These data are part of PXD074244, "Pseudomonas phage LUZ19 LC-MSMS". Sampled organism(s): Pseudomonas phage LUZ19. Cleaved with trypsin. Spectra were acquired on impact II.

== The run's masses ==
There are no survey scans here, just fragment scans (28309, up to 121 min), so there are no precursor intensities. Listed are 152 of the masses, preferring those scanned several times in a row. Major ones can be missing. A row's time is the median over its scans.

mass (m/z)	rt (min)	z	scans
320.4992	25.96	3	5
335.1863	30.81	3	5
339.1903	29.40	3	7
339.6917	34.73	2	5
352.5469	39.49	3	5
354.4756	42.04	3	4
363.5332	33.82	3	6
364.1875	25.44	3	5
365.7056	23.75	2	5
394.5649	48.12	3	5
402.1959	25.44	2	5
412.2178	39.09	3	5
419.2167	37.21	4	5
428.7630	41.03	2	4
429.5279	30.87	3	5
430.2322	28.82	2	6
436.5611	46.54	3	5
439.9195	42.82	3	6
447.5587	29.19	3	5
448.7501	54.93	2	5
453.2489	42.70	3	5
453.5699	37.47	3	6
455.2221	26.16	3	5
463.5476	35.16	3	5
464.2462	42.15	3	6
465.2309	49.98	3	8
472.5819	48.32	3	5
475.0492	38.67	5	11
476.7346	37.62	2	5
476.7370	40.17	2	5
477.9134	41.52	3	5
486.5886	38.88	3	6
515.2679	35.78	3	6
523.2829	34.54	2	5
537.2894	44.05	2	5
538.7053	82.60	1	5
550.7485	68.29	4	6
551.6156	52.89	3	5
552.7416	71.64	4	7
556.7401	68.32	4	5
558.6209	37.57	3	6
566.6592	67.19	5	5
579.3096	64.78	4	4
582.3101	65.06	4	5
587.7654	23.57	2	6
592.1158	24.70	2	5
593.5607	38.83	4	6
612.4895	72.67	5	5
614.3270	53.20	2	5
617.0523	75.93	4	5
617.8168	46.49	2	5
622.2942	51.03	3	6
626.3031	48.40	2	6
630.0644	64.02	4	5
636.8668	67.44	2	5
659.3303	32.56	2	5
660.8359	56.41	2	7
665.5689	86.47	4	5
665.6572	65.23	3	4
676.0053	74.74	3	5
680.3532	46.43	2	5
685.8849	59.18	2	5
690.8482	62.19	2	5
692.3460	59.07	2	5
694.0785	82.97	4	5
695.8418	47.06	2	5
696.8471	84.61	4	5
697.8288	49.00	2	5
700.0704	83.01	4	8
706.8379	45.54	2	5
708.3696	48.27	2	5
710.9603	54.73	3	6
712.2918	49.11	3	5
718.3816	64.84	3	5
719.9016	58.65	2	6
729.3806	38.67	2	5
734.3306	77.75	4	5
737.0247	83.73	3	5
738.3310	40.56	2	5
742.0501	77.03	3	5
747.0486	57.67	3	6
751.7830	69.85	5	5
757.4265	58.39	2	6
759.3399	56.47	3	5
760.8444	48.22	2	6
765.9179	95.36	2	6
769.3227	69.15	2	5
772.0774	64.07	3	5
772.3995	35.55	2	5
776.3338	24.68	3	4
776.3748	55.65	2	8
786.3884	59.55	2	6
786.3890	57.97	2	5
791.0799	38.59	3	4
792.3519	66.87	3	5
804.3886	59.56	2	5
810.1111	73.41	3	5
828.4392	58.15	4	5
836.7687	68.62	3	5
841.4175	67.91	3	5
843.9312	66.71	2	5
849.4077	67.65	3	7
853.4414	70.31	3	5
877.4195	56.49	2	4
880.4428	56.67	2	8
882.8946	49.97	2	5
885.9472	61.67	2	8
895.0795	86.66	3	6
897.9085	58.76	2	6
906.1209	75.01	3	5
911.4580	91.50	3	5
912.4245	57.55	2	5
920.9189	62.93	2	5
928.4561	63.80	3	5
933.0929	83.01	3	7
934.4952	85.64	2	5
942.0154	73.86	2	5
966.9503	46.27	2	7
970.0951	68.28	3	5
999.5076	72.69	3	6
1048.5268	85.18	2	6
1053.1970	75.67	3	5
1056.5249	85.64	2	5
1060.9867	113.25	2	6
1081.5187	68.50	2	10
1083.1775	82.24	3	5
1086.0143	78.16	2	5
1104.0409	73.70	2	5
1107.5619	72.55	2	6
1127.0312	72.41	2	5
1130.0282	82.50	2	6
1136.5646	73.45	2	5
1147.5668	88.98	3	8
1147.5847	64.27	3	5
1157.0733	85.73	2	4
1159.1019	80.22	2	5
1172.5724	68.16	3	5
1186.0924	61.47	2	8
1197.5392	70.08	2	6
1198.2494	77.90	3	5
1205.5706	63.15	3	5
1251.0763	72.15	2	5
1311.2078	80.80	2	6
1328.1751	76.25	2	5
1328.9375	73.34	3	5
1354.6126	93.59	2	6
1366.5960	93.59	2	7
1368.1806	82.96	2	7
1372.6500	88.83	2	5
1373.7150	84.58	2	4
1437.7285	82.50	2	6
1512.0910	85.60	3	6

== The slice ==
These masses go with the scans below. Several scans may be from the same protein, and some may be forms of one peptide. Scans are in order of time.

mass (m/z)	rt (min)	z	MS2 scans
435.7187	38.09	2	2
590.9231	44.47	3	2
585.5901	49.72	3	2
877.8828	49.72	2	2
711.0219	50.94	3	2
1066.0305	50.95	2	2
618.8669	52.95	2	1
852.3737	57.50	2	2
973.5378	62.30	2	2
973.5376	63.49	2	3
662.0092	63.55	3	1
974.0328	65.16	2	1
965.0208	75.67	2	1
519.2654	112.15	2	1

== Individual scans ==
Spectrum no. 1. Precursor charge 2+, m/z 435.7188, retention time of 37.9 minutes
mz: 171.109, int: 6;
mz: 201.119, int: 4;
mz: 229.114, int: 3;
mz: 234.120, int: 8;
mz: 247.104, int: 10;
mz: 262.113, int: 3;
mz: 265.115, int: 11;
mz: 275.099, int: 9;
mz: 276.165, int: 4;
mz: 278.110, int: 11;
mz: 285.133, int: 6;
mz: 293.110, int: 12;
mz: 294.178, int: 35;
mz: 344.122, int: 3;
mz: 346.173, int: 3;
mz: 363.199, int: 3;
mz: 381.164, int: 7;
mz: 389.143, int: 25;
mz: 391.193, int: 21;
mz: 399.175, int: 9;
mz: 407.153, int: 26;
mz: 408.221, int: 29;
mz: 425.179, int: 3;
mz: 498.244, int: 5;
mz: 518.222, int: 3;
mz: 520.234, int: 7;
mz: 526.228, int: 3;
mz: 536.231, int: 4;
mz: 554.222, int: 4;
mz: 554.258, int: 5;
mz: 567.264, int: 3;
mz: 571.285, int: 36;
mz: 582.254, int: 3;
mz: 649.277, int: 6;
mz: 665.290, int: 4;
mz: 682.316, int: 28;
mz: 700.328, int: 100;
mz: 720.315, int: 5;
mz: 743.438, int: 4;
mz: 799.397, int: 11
Suggested sequence: AVEYNFK (very strong)
Source protein: Tail tubular protein B (gp34, A9J7C0)
Fragment annotation: int(EY-CO) (265.115), int(EY-H2O) (275.099), int(YN) (278.110), int(EY) (293.110), y2 (294.178), int(EYN-H2O) (389.143), y3-NH3 (391.193), int(EYN) (407.153), y3 (408.221), int(YNF) (425.179), int(EYNF) (554.222), y4-NH3 (554.258), y4 (571.285), y5-H2O (682.316), y5 (700.328), y6 (799.397)

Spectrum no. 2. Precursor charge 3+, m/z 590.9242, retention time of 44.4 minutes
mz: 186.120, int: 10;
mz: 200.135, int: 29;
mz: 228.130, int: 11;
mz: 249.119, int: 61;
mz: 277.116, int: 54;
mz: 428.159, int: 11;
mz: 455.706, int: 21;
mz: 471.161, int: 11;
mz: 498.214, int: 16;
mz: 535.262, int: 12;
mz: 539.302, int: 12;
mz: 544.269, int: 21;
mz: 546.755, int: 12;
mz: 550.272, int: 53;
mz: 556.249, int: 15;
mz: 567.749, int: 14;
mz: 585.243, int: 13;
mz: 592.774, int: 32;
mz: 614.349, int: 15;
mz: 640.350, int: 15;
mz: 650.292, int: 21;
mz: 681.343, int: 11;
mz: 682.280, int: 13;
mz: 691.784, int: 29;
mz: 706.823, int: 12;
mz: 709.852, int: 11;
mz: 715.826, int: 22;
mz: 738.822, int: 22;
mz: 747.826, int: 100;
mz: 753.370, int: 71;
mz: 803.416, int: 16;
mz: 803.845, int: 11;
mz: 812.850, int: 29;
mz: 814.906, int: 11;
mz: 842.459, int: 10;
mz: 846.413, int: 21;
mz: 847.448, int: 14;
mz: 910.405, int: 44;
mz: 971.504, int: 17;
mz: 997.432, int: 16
Suggested sequence: FELSC[+57.0215]HSPYDM[+15.9949]NVR (strong)
Source protein: Tail tubular protein B (gp34, A9J7C0)
Fragment annotation: a2 (249.119), b2 (277.116), y7++ (455.706), int(LSC[+57.0215]H) (498.214), y4 (535.262), y9++ (567.749), prec-NH3+++ (585.243), y5 (650.292), y11-H2O++ (682.280), y12-CH4SO++ (715.826), y12-H2O++ (738.822), y12++ (747.826), y7 (910.405), y8 (997.432)

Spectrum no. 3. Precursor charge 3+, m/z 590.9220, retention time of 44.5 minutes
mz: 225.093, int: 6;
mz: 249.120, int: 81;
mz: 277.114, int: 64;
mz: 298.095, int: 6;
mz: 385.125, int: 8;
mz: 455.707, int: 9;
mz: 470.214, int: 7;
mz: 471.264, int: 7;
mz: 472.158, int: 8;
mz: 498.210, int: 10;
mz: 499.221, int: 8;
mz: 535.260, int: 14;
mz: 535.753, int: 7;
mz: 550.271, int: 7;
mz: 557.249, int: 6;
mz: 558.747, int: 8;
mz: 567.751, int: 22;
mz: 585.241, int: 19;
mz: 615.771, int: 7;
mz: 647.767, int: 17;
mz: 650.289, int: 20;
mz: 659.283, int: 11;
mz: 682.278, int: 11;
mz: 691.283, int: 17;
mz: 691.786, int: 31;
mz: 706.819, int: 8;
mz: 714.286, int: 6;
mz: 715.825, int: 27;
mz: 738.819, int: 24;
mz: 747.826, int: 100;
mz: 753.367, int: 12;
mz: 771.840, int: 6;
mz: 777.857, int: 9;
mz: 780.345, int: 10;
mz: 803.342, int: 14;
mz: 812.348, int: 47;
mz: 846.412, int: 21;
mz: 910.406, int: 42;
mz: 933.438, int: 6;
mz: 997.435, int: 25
Same precursor as scan 2 and at about the same time. Recurring here: scan 2's b2, y4, y5, y7, y7++, y8, y9++ and y12++.
Suggested sequence: FELSC[+57.0215]HSPYDM[+15.9949]NVR (very strong)
Source protein: Tail tubular protein B (gp34, A9J7C0)
Fragment annotation: a2 (249.120), b2 (277.114), int(C[+57.0215]H) (298.095), int(SC[+57.0215]H) (385.125), y7++ (455.707), y4-CH4SO (471.264), int(SC[+57.0215]HS) (472.158), int(LSC[+57.0215]H) (498.210), y8++ (499.221), y4 (535.260), y9-CH4SO++ (535.753), y9-H2O++ (558.747), y9++ (567.751), prec-NH3+++ (585.241), y10-CH4SO++ (615.771), y10++ (647.767), y5 (650.289), y11-CH4SO++ (659.283), y11-H2O++ (682.278), y11++ (691.283), y12-CH4SO++ (715.825), y12-H2O++ (738.819), y12++ (747.826), y13-CH4SO++ (780.345), y13-H2O++ (803.342), y13++ (812.348), y7-CH4SO (846.412), y7 (910.406), y8-CH4SO (933.438), y8 (997.435)

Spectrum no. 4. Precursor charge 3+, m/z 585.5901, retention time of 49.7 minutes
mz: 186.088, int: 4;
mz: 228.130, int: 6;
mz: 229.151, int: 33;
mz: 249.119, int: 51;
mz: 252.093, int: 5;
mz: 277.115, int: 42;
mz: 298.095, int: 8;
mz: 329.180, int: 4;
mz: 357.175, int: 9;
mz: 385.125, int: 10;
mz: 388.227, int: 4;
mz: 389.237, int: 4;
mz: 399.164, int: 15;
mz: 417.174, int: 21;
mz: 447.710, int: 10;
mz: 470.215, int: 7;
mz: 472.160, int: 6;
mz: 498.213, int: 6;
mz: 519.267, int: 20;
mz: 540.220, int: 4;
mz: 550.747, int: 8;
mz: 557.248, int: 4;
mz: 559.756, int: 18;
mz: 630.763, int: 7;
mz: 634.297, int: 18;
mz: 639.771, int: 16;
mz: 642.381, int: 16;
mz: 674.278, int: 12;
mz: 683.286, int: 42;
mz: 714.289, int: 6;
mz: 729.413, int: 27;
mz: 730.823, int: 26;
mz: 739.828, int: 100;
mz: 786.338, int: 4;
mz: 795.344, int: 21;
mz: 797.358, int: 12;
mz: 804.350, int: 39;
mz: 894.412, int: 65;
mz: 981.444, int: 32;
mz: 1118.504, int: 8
Against scan 3, the neutral mass is about 16.00 Da lighter. Shared peaks include that scan's b2. Moved by the same mass, divided by the ion's charge: scan 3's y4 to 519.267, y5 to 634.297, y7 to 894.412, y7++ to 447.710, y8 to 981.444.
Suggested sequence: FELSC[+57.0215]HSPYDMNVR (very strong)
Source protein: Tail tubular protein B (gp34, A9J7C0)
Fragment annotation: b2 (277.115), int(C[+57.0215]H) (298.095), int(SC[+57.0215]H) (385.125), y3 (388.227), y7++ (447.710), int(SC[+57.0215]HS) (472.160), int(LSC[+57.0215]H) (498.213), y4 (519.267), y9-H2O++ (550.747), y9++ (559.756), y10-H2O++ (630.763), y5 (634.297), y10++ (639.771), y11-H2O++ (674.278), y11++ (683.286), y12-H2O++ (730.823), y12++ (739.828), y13-H2O++ (795.344), y6 (797.358), y13++ (804.350), y7 (894.412), y8 (981.444), y9 (1118.504)

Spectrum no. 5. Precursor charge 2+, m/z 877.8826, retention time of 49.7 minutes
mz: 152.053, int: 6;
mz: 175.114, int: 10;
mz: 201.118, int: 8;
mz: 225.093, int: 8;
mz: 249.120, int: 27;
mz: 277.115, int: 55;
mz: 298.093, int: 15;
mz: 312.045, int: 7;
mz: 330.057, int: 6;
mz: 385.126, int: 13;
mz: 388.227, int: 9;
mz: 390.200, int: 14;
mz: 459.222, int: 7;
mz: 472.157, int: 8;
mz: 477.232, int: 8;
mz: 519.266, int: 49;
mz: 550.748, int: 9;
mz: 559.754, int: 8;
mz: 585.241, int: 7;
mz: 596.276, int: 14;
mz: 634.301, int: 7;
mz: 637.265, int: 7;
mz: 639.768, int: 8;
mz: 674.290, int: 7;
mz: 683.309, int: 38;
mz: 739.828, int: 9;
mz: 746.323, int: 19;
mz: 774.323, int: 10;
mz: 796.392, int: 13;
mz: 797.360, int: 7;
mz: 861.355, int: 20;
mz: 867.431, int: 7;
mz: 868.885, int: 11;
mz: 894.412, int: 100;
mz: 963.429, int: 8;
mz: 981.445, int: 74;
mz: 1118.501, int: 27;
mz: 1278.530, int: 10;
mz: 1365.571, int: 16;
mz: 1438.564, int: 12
Same neutral mass as scan 4, at another charge and at about the same time. Shared peaks include that scan's y5, y6, y7, y8, y9, y9++, y10++ and y12++.
Suggested sequence: FELSC[+57.0215]HSPYDMNVR (very strong)
Source protein: Tail tubular protein B (gp34, A9J7C0)
Fragment annotation: a2 (249.120), b2 (277.115), int(SC[+57.0215]H) (385.126), y3 (388.227), b3 (390.200), b4-H2O (459.222), int(SC[+57.0215]HS) (472.157), b4 (477.232), y4 (519.266), y9-H2O++ (550.748), y9++ (559.754), y5 (634.301), b5 (637.265), y10++ (639.768), y11-H2O++ (674.290), y12++ (739.828), a6 (746.323), b6 (774.323), y6 (797.360), b7 (861.355), prec-H2O++ (868.885), y7 (894.412), y8-H2O (963.429), y8 (981.445), y9 (1118.501), y10 (1278.530), y11 (1365.571)

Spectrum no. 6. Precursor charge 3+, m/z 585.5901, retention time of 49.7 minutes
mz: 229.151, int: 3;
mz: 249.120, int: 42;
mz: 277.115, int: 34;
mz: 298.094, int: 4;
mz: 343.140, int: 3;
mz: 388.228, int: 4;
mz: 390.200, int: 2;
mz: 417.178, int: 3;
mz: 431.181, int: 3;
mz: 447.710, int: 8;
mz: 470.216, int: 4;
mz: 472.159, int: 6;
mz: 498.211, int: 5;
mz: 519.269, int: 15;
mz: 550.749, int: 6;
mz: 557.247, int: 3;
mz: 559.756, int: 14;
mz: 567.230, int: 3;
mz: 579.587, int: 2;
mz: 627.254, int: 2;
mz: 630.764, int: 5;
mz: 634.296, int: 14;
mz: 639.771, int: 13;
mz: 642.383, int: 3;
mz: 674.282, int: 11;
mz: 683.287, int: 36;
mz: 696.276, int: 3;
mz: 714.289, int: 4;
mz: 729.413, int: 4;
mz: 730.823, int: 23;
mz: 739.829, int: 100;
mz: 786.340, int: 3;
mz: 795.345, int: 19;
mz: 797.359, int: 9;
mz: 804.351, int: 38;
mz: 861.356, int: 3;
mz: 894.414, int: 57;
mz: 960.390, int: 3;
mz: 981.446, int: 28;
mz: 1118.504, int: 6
The same precursor as scan 4 and at about the same time. Recurring here: scan 4's y7++, y8, y9, y9++, y10++, y11++, y12++ and y13++.
Suggested sequence: FELSC[+57.0215]HSPYDMNVR (very strong)
Source protein: Tail tubular protein B (gp34, A9J7C0)
Fragment annotation: a2 (249.120), b2 (277.115), y3 (388.228), b3 (390.200), b7++ (431.181), y7++ (447.710), int(SC[+57.0215]HS) (472.159), int(LSC[+57.0215]H) (498.211), y4 (519.269), y9-H2O++ (550.749), y9++ (559.756), prec-H2O+++ (579.587), y10-H2O++ (630.764), y5 (634.296), y10++ (639.771), y11-H2O++ (674.282), y11++ (683.287), y12-H2O++ (730.823), y12++ (739.829), y13-H2O++ (795.345), y6 (797.359), y13++ (804.351), b7 (861.356), y7 (894.414), y8 (981.446), y9 (1118.504)

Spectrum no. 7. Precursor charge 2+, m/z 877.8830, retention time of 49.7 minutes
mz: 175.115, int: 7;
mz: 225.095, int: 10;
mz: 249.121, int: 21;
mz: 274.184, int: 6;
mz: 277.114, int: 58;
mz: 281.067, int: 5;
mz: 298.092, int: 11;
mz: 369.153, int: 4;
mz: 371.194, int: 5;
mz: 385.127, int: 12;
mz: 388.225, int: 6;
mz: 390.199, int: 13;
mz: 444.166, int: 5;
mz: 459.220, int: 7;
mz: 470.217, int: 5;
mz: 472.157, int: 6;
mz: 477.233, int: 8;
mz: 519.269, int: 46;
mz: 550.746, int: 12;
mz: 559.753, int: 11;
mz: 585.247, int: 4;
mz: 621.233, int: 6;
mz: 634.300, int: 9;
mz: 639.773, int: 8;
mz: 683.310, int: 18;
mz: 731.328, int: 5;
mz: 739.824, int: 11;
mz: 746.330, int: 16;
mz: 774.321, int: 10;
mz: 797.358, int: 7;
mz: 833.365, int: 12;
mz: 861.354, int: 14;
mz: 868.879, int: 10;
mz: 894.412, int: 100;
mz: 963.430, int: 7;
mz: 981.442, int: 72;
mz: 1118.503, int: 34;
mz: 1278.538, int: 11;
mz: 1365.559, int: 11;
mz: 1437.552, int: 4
The same precursor as scan 5 and at about the same time. The peaks in common include that scan's y7, y8, y9, y9++, y10, y10++, y11 and y12++.
Suggested sequence: FELSC[+57.0215]HSPYDMNVR (very strong)
Source protein: Tail tubular protein B (gp34, A9J7C0)
Fragment annotation: a2 (249.121), y2 (274.184), b2 (277.114), int(SC[+57.0215]H) (385.127), y3 (388.225), b3 (390.199), b4-H2O (459.220), int(SC[+57.0215]HS) (472.157), b4 (477.233), y4 (519.269), y9-H2O++ (550.746), y9++ (559.753), int(PYDMN) (621.233), y5 (634.300), y10++ (639.773), y12++ (739.824), a6 (746.330), b6 (774.321), y6 (797.358), b7 (861.354), prec-H2O++ (868.879), y7 (894.412), y8-H2O (963.430), y8 (981.442), y9 (1118.503), y10 (1278.538), y11 (1365.559)

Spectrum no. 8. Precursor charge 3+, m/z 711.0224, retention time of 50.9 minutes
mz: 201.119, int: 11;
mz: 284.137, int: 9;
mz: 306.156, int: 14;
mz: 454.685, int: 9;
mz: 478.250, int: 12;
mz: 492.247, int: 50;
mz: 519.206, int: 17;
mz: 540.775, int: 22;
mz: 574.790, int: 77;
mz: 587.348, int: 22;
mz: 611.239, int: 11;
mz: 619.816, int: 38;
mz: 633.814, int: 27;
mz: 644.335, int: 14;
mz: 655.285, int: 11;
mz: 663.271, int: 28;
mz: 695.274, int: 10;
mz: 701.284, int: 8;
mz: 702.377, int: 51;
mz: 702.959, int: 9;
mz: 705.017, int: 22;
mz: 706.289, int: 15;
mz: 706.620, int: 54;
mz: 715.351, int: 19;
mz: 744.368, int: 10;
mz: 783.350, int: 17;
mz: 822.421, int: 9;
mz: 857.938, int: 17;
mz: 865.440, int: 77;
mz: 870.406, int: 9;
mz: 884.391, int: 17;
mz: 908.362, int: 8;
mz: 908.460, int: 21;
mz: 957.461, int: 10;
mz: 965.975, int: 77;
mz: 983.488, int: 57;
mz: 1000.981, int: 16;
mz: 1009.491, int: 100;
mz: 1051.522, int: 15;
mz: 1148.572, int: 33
Suggested sequence: ISDTARPNQPWYDTTPLR (very strong)
Source protein: Tail tubular protein B (gp34, A9J7C0)
Fragment annotation: int(PW) (284.137), b9++ (492.247), b10++ (540.775), y9++ (574.790), y5 (587.348), b11++ (633.814), b6 (644.335), y6 (702.377), prec-H2O+++ (705.017), b12++ (715.351), y12++ (744.368), y13++ (822.421), y14++ (857.938), y7 (865.440), y15++ (908.460), y16-NH3++ (957.461), y16++ (965.975), b9 (983.488), y17-NH3++ (1000.981), y17++ (1009.491), y8 (1051.522), y9 (1148.572)

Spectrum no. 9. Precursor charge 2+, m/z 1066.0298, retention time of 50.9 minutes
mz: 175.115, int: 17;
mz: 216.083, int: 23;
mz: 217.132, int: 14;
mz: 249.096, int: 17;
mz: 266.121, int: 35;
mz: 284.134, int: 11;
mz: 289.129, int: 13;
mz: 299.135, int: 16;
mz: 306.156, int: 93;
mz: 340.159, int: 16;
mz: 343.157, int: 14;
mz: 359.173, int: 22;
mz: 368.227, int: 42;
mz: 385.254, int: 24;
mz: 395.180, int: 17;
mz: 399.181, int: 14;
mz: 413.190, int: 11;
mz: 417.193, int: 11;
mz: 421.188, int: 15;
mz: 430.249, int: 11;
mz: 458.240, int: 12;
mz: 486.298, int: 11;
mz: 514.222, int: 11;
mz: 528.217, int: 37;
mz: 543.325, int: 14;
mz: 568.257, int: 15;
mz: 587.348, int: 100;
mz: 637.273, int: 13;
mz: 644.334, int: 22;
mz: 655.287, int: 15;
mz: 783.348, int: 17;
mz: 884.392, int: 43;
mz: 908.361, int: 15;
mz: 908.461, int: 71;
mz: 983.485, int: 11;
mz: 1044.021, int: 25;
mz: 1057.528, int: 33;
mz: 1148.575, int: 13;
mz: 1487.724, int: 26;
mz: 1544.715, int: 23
The same neutral mass as scan 8, at another charge and at about the same time. Recurring here: that scan's b6, b9, y5, y9 and y15++.
Suggested sequence: ISDTARPNQPWYDTTPLR (strong)
Source protein: Tail tubular protein B (gp34, A9J7C0)
Fragment annotation: int(PNQ) (340.159), y3-NH3 (368.227), y3 (385.254), b4-H2O (399.181), b4 (417.193), y4 (486.298), y5 (587.348), b6 (644.334), y15++ (908.461), b9 (983.485), prec-NH3++ (1057.528), y9 (1148.575), y12 (1487.724), b13 (1544.715)

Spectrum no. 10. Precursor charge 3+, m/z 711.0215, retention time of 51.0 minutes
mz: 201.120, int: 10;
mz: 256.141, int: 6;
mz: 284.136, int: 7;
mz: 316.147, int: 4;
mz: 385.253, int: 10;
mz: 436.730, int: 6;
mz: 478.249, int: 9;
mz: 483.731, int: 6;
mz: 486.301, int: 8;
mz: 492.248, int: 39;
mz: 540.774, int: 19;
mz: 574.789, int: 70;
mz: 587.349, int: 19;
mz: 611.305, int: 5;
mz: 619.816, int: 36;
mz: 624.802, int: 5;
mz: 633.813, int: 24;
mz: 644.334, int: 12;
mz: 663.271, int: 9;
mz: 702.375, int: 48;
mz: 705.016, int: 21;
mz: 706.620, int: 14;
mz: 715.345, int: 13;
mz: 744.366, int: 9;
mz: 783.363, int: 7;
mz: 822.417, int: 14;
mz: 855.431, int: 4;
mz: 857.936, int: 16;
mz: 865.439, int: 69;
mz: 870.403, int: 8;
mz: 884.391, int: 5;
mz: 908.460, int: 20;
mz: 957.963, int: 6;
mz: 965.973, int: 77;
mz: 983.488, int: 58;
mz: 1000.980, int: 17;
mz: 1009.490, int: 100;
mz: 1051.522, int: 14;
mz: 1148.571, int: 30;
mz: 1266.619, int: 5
Same neutral mass as scan 9, in a different charge state and at about the same time. The peaks in common include that scan's b6, b9, y3, y4, y5, y9 and y15++.
Suggested sequence: ISDTARPNQPWYDTTPLR (very strong)
Source protein: Tail tubular protein B (gp34, A9J7C0)
Fragment annotation: int(PW) (284.136), b3 (316.147), y3 (385.253), b9-NH3++ (483.731), y4 (486.301), b9++ (492.248), b10++ (540.774), y9++ (574.789), y5 (587.349), b11-H2O++ (624.802), b11++ (633.813), b6 (644.334), y6 (702.375), prec-H2O+++ (705.016), b12++ (715.345), y12++ (744.366), y13++ (822.417), b8 (855.431), y14++ (857.936), y7 (865.439), y15++ (908.460), y16++ (965.973), b9 (983.488), y17-NH3++ (1000.980), y17++ (1009.490), y8 (1051.522), y9 (1148.571), b11 (1266.619)

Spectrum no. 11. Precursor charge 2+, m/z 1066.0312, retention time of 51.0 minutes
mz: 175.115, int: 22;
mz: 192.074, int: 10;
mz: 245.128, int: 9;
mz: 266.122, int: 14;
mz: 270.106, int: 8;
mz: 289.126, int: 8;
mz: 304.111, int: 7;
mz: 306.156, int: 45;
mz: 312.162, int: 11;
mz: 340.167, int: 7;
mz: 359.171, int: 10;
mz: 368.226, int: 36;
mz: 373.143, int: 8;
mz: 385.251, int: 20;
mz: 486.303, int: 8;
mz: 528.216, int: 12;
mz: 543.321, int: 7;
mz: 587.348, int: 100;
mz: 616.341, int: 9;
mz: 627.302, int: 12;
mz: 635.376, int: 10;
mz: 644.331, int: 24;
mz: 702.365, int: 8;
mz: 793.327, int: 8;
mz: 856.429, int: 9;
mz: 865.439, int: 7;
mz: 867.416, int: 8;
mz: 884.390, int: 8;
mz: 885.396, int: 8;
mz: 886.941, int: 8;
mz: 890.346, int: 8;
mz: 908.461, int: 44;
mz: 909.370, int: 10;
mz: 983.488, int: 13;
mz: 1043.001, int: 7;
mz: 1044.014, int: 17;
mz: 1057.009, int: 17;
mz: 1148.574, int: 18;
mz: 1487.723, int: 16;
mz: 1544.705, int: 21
The same neutral mass as scan 8, in a different charge state and at about the same time. Shared peaks include that scan's b6, b9, y5, y6, y7, y9 and y15++.
Suggested sequence: ISDTARPNQPWYDTTPLR (strong)
Source protein: Tail tubular protein B (gp34, A9J7C0)
Fragment annotation: int(SDT) (304.111), y3-NH3 (368.226), y3 (385.251), y4 (486.303), y5 (587.348), a6 (616.341), b6-NH3 (627.302), b6 (644.331), y6 (702.365), y7 (865.439), y15++ (908.461), b9 (983.488), prec-H2O++ (1057.009), y9 (1148.574), y12 (1487.723), b13 (1544.705)

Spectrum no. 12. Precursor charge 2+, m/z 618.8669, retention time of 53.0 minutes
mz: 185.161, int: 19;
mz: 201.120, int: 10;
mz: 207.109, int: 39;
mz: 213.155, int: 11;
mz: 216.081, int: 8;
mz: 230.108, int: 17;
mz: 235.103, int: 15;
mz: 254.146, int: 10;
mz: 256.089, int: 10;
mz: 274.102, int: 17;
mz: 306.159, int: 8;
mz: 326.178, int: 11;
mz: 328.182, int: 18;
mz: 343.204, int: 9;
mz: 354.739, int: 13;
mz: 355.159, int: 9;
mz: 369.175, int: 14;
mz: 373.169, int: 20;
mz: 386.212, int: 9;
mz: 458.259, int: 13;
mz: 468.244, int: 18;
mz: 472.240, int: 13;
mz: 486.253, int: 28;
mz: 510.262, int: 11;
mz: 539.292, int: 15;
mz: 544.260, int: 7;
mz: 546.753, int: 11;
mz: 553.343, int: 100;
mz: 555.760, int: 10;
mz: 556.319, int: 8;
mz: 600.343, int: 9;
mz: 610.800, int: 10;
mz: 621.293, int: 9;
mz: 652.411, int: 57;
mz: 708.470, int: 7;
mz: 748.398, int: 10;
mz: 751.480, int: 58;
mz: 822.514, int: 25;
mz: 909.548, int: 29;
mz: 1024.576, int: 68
Suggested sequence: LVDSAVVPLPAR (very strong)
Source protein: Tail tubular protein B (gp34, A9J7C0)
Fragment annotation: int(DSA) (274.102), y3-NH3 (326.178), b3 (328.182), y3 (343.204), int(VDSA) (373.169), a5 (458.259), b5-H2O (468.244), b5 (486.253), y5 (553.343), y6 (652.411), y7 (751.480), y8 (822.514), y9 (909.548), y10 (1024.576)

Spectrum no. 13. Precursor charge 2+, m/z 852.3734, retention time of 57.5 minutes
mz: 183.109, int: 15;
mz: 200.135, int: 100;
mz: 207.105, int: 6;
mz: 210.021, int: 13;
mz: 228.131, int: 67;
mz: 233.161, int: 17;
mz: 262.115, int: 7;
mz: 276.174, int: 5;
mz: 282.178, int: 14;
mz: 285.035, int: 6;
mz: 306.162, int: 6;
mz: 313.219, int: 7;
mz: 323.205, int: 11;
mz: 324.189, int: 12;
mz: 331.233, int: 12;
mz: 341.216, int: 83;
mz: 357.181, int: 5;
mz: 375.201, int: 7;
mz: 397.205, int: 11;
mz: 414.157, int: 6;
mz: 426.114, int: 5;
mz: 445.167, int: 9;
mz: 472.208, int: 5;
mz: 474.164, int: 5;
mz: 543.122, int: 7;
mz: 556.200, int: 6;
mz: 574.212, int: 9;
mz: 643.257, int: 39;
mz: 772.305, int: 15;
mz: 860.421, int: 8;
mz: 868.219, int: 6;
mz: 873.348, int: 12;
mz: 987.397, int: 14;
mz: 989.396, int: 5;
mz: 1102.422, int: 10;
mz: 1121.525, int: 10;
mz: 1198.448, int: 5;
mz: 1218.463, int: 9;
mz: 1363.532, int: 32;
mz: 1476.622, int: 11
Suggested sequence: unassigned

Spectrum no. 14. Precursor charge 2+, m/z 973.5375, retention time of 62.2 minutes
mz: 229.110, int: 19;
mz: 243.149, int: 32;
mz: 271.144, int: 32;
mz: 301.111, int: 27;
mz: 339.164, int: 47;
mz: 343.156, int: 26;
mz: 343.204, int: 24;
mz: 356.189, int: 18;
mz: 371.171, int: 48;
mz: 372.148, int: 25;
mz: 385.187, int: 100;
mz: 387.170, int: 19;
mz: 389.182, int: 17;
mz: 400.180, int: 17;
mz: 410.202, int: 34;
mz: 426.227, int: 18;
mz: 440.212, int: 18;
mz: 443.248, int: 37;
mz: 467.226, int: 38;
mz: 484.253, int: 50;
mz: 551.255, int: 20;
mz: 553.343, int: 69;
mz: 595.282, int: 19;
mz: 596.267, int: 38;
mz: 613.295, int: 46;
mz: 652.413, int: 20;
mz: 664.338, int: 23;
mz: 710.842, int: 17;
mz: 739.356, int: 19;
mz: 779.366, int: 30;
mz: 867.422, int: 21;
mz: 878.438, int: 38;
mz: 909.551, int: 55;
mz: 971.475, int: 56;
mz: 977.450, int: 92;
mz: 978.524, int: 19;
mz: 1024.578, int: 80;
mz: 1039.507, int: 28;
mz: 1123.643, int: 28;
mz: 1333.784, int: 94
Relative to scan 12, the neutral mass is about 709.34 Da heavier. The peaks in common include that scan's y3, y5, y6, y9 and y10.
Suggested sequence: QLNAGEPLVDSAVVPLPAR (very strong)
Source protein: Tail tubular protein B (gp34, A9J7C0)
Fragment annotation: b3-NH3 (339.164), y3 (343.204), b3 (356.189), int(NAGE) (372.148), b4-NH3 (410.202), b5-NH3 (467.226), b5 (484.253), y5 (553.343), b6-H2O (595.282), b6-NH3 (596.267), b6 (613.295), y6 (652.413), y9 (909.551), y10 (1024.578), y11 (1123.643), y13 (1333.784)

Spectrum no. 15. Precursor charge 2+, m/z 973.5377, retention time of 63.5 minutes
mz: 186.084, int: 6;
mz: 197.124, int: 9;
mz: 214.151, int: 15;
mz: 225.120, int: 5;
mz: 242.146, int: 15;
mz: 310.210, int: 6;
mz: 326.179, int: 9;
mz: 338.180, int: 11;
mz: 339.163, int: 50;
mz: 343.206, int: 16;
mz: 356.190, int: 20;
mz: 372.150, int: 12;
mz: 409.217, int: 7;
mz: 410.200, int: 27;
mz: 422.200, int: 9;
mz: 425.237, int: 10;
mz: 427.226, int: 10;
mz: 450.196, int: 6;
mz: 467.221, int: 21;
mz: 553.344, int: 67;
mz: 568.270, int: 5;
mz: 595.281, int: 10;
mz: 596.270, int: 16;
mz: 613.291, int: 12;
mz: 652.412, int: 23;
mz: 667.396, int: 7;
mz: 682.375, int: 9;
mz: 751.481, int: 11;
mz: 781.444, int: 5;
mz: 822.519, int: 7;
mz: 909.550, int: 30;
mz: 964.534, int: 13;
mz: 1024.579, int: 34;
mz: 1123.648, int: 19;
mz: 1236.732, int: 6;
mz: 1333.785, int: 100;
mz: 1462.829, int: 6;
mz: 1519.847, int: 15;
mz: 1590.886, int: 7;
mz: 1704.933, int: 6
Same precursor as scan 14. Shared peaks include that scan's b6, y3, y5, y6, y9, y10, y11 and y13.
Suggested sequence: QLNAGEPLVDSAVVPLPAR (very strong)
Source protein: Tail tubular protein B (gp34, A9J7C0)
Fragment annotation: a2 (214.151), b2-NH3 (225.120), b2 (242.146), int(PLV) (310.210), y3-NH3 (326.179), b3-H2O (338.180), b3-NH3 (339.163), y3 (343.206), b3 (356.190), int(NAGE) (372.150), b4-H2O (409.217), b4-NH3 (410.200), int(PLVD) (425.237), b4 (427.226), b5-NH3 (467.221), y5 (553.344), b6-H2O (595.281), b6-NH3 (596.270), b6 (613.291), y6 (652.412), y13++ (667.396), y7 (751.481), y8 (822.519), y9 (909.550), prec-H2O++ (964.534), y10 (1024.579), y11 (1123.648), y12 (1236.732), y13 (1333.785), y14 (1462.829), y15 (1519.847), y16 (1590.886), y17 (1704.933)

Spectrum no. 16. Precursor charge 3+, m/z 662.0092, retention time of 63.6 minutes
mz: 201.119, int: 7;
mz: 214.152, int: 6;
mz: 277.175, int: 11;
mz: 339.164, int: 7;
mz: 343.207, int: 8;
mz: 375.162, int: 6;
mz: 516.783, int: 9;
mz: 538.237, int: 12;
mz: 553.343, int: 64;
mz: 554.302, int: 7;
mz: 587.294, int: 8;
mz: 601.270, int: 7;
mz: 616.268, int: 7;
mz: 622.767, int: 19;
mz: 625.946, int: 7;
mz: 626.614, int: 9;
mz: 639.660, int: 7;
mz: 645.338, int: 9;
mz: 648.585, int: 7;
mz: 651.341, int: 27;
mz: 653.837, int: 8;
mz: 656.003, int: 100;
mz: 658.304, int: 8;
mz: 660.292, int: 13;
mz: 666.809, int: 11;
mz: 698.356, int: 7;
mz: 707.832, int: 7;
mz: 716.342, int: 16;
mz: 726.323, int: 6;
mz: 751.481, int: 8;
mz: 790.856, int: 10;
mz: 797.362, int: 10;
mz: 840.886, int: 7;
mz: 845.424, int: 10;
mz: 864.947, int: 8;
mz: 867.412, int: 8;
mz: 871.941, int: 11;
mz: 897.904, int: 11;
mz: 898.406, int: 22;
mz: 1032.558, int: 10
Suggested sequence: QLNAGEPLVDSAVVPLPAR + a calcium ion in place of two protons (+37.947 Da) (site open) (weak)
Source protein: Tail tubular protein B (gp34, A9J7C0), if the peptide is right
Fragment annotation: a2 (214.152), y5++ (277.175), b3-NH3 (339.164), y3 (343.207), y5 (553.343), prec-H2O+++ (656.003), y7 (751.481), y17++ (871.941)

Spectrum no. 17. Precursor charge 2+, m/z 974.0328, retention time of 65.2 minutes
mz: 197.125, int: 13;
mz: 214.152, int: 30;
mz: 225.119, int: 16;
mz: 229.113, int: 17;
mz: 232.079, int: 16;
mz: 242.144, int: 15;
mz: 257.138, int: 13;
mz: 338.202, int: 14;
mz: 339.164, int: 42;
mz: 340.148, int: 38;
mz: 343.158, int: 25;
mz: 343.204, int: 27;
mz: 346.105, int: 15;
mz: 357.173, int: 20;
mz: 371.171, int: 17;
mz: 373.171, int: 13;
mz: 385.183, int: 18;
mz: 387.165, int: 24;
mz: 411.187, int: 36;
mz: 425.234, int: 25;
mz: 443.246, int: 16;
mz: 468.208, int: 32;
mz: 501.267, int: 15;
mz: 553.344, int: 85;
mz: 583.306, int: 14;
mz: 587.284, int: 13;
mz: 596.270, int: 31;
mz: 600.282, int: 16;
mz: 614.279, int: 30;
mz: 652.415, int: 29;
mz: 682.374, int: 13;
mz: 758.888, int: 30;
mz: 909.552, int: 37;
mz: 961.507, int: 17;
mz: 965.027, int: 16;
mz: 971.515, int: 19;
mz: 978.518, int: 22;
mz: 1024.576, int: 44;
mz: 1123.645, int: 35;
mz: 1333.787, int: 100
Against scan 15, the neutral mass is about 0.99 Da heavier. Recurring here: scan 15's y3, y5, y6, y9, y10, y11 and y13. Shifted by that mass: that scan's b3 to 357.173, b6 to 614.279.
Suggested sequence: QLN[+0.9840]AGEPLVDSAVVPLPAR (strong)
Source protein: Tail tubular protein B (gp34, A9J7C0)
Fragment annotation: a2 (214.152), b2-NH3 (225.119), b3-H2O (339.164), b3-NH3 (340.148), y3 (343.204), b3 (357.173), int(VDSA) (373.171), b4-NH3 (411.187), b5-NH3 (468.208), y5 (553.344), int(PLVDSA) (583.306), b6-H2O (596.270), b6 (614.279), y6 (652.415), y9 (909.552), prec-H2O++ (965.027), y10 (1024.576), y11 (1123.645), y13 (1333.787)

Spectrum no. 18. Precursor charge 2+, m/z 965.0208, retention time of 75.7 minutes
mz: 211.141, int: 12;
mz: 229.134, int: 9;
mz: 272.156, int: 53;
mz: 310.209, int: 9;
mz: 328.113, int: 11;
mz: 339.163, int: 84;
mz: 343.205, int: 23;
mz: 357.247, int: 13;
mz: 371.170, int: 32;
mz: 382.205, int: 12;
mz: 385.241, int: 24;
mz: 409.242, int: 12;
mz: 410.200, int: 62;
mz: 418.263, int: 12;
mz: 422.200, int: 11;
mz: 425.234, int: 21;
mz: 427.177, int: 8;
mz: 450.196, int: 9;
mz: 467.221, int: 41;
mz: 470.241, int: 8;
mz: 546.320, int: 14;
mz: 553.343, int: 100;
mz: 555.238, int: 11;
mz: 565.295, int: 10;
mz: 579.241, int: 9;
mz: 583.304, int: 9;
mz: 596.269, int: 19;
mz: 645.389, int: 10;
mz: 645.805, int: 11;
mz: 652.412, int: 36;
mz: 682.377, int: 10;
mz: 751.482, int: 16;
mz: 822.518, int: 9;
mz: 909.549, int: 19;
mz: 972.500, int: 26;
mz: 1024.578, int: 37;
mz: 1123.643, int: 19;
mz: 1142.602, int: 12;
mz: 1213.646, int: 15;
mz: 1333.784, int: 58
Relative to scan 14, this peptide measures about 17.03 Da lighter. The peaks in common include that scan's y3, y5, y6, y9, y10, y11 and y13. Moved by the same mass: that scan's b3 to 339.163, b5 to 467.221, b6 to 596.269.
Suggested sequence: [-17.0265]-QLNAGEPLVDSAVVPLPAR (very strong)
Source protein: Tail tubular protein B (gp34, A9J7C0)
Fragment annotation: int(PLV) (310.209), b3 (339.163), y3 (343.205), a4 (382.205), b4 (410.200), b5-NH3 (450.196), b5 (467.221), y5 (553.343), b6-NH3 (579.241), int(PLVDSA) (583.304), b6 (596.269), y6 (652.412), y7 (751.482), y8 (822.518), y9 (909.549), y10 (1024.578), y11 (1123.643), y13 (1333.784)

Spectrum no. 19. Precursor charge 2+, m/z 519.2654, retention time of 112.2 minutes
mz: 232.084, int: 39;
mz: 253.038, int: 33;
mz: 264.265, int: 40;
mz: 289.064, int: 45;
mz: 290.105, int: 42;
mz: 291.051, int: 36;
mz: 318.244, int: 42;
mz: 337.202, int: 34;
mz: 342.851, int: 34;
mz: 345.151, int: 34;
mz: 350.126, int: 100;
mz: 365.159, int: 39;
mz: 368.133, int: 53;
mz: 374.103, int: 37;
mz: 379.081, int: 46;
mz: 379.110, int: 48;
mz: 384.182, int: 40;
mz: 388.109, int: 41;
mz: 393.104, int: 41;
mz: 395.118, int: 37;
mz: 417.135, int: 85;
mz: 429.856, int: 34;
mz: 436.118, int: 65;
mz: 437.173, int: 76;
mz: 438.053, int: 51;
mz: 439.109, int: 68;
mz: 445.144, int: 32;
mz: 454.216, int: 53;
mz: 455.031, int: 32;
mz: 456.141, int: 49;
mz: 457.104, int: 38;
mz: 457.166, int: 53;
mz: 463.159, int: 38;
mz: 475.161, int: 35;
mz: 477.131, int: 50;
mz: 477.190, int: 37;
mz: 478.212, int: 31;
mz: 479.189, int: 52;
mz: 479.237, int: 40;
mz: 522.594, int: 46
Suggested sequence: unknown

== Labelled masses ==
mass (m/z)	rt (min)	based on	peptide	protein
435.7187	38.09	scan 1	AVEYNFK	gp34
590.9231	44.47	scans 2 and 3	FELSC[+57.0215]HSPYDM[+15.9949]NVR	gp34
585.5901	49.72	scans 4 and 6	FELSC[+57.0215]HSPYDMNVR	gp34
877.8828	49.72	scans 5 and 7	FELSC[+57.0215]HSPYDMNVR	gp34
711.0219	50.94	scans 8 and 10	ISDTARPNQPWYDTTPLR	gp34
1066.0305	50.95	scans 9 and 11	ISDTARPNQPWYDTTPLR	gp34
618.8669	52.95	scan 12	LVDSAVVPLPAR	gp34
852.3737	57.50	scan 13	unknown	-
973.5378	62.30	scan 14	QLNAGEPLVDSAVVPLPAR	gp34
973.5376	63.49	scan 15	QLNAGEPLVDSAVVPLPAR	gp34
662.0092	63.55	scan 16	QLNAGEPLVDSAVVPLPAR plus a calcium ion in place of two protons (+37.947 Da), site not determined (only a guess)	gp34, if the peptide is right
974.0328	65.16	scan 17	QLN[+0.9840]AGEPLVDSAVVPLPAR	gp34
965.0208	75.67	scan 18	[-17.0265]-QLNAGEPLVDSAVVPLPAR	gp34
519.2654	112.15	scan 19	unknown	-

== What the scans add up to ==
- Scans 1, 2, 3, 4, 5, 6, 7, 8, 9, 10, 11, 12, 14, 15, 17 and 18: 5 peptides of Tail tubular protein B (gp34, A9J7C0). These scans cover residues 750-767, 772-790 and 798-818 of its 826 residues. Scan 16 may belong here too.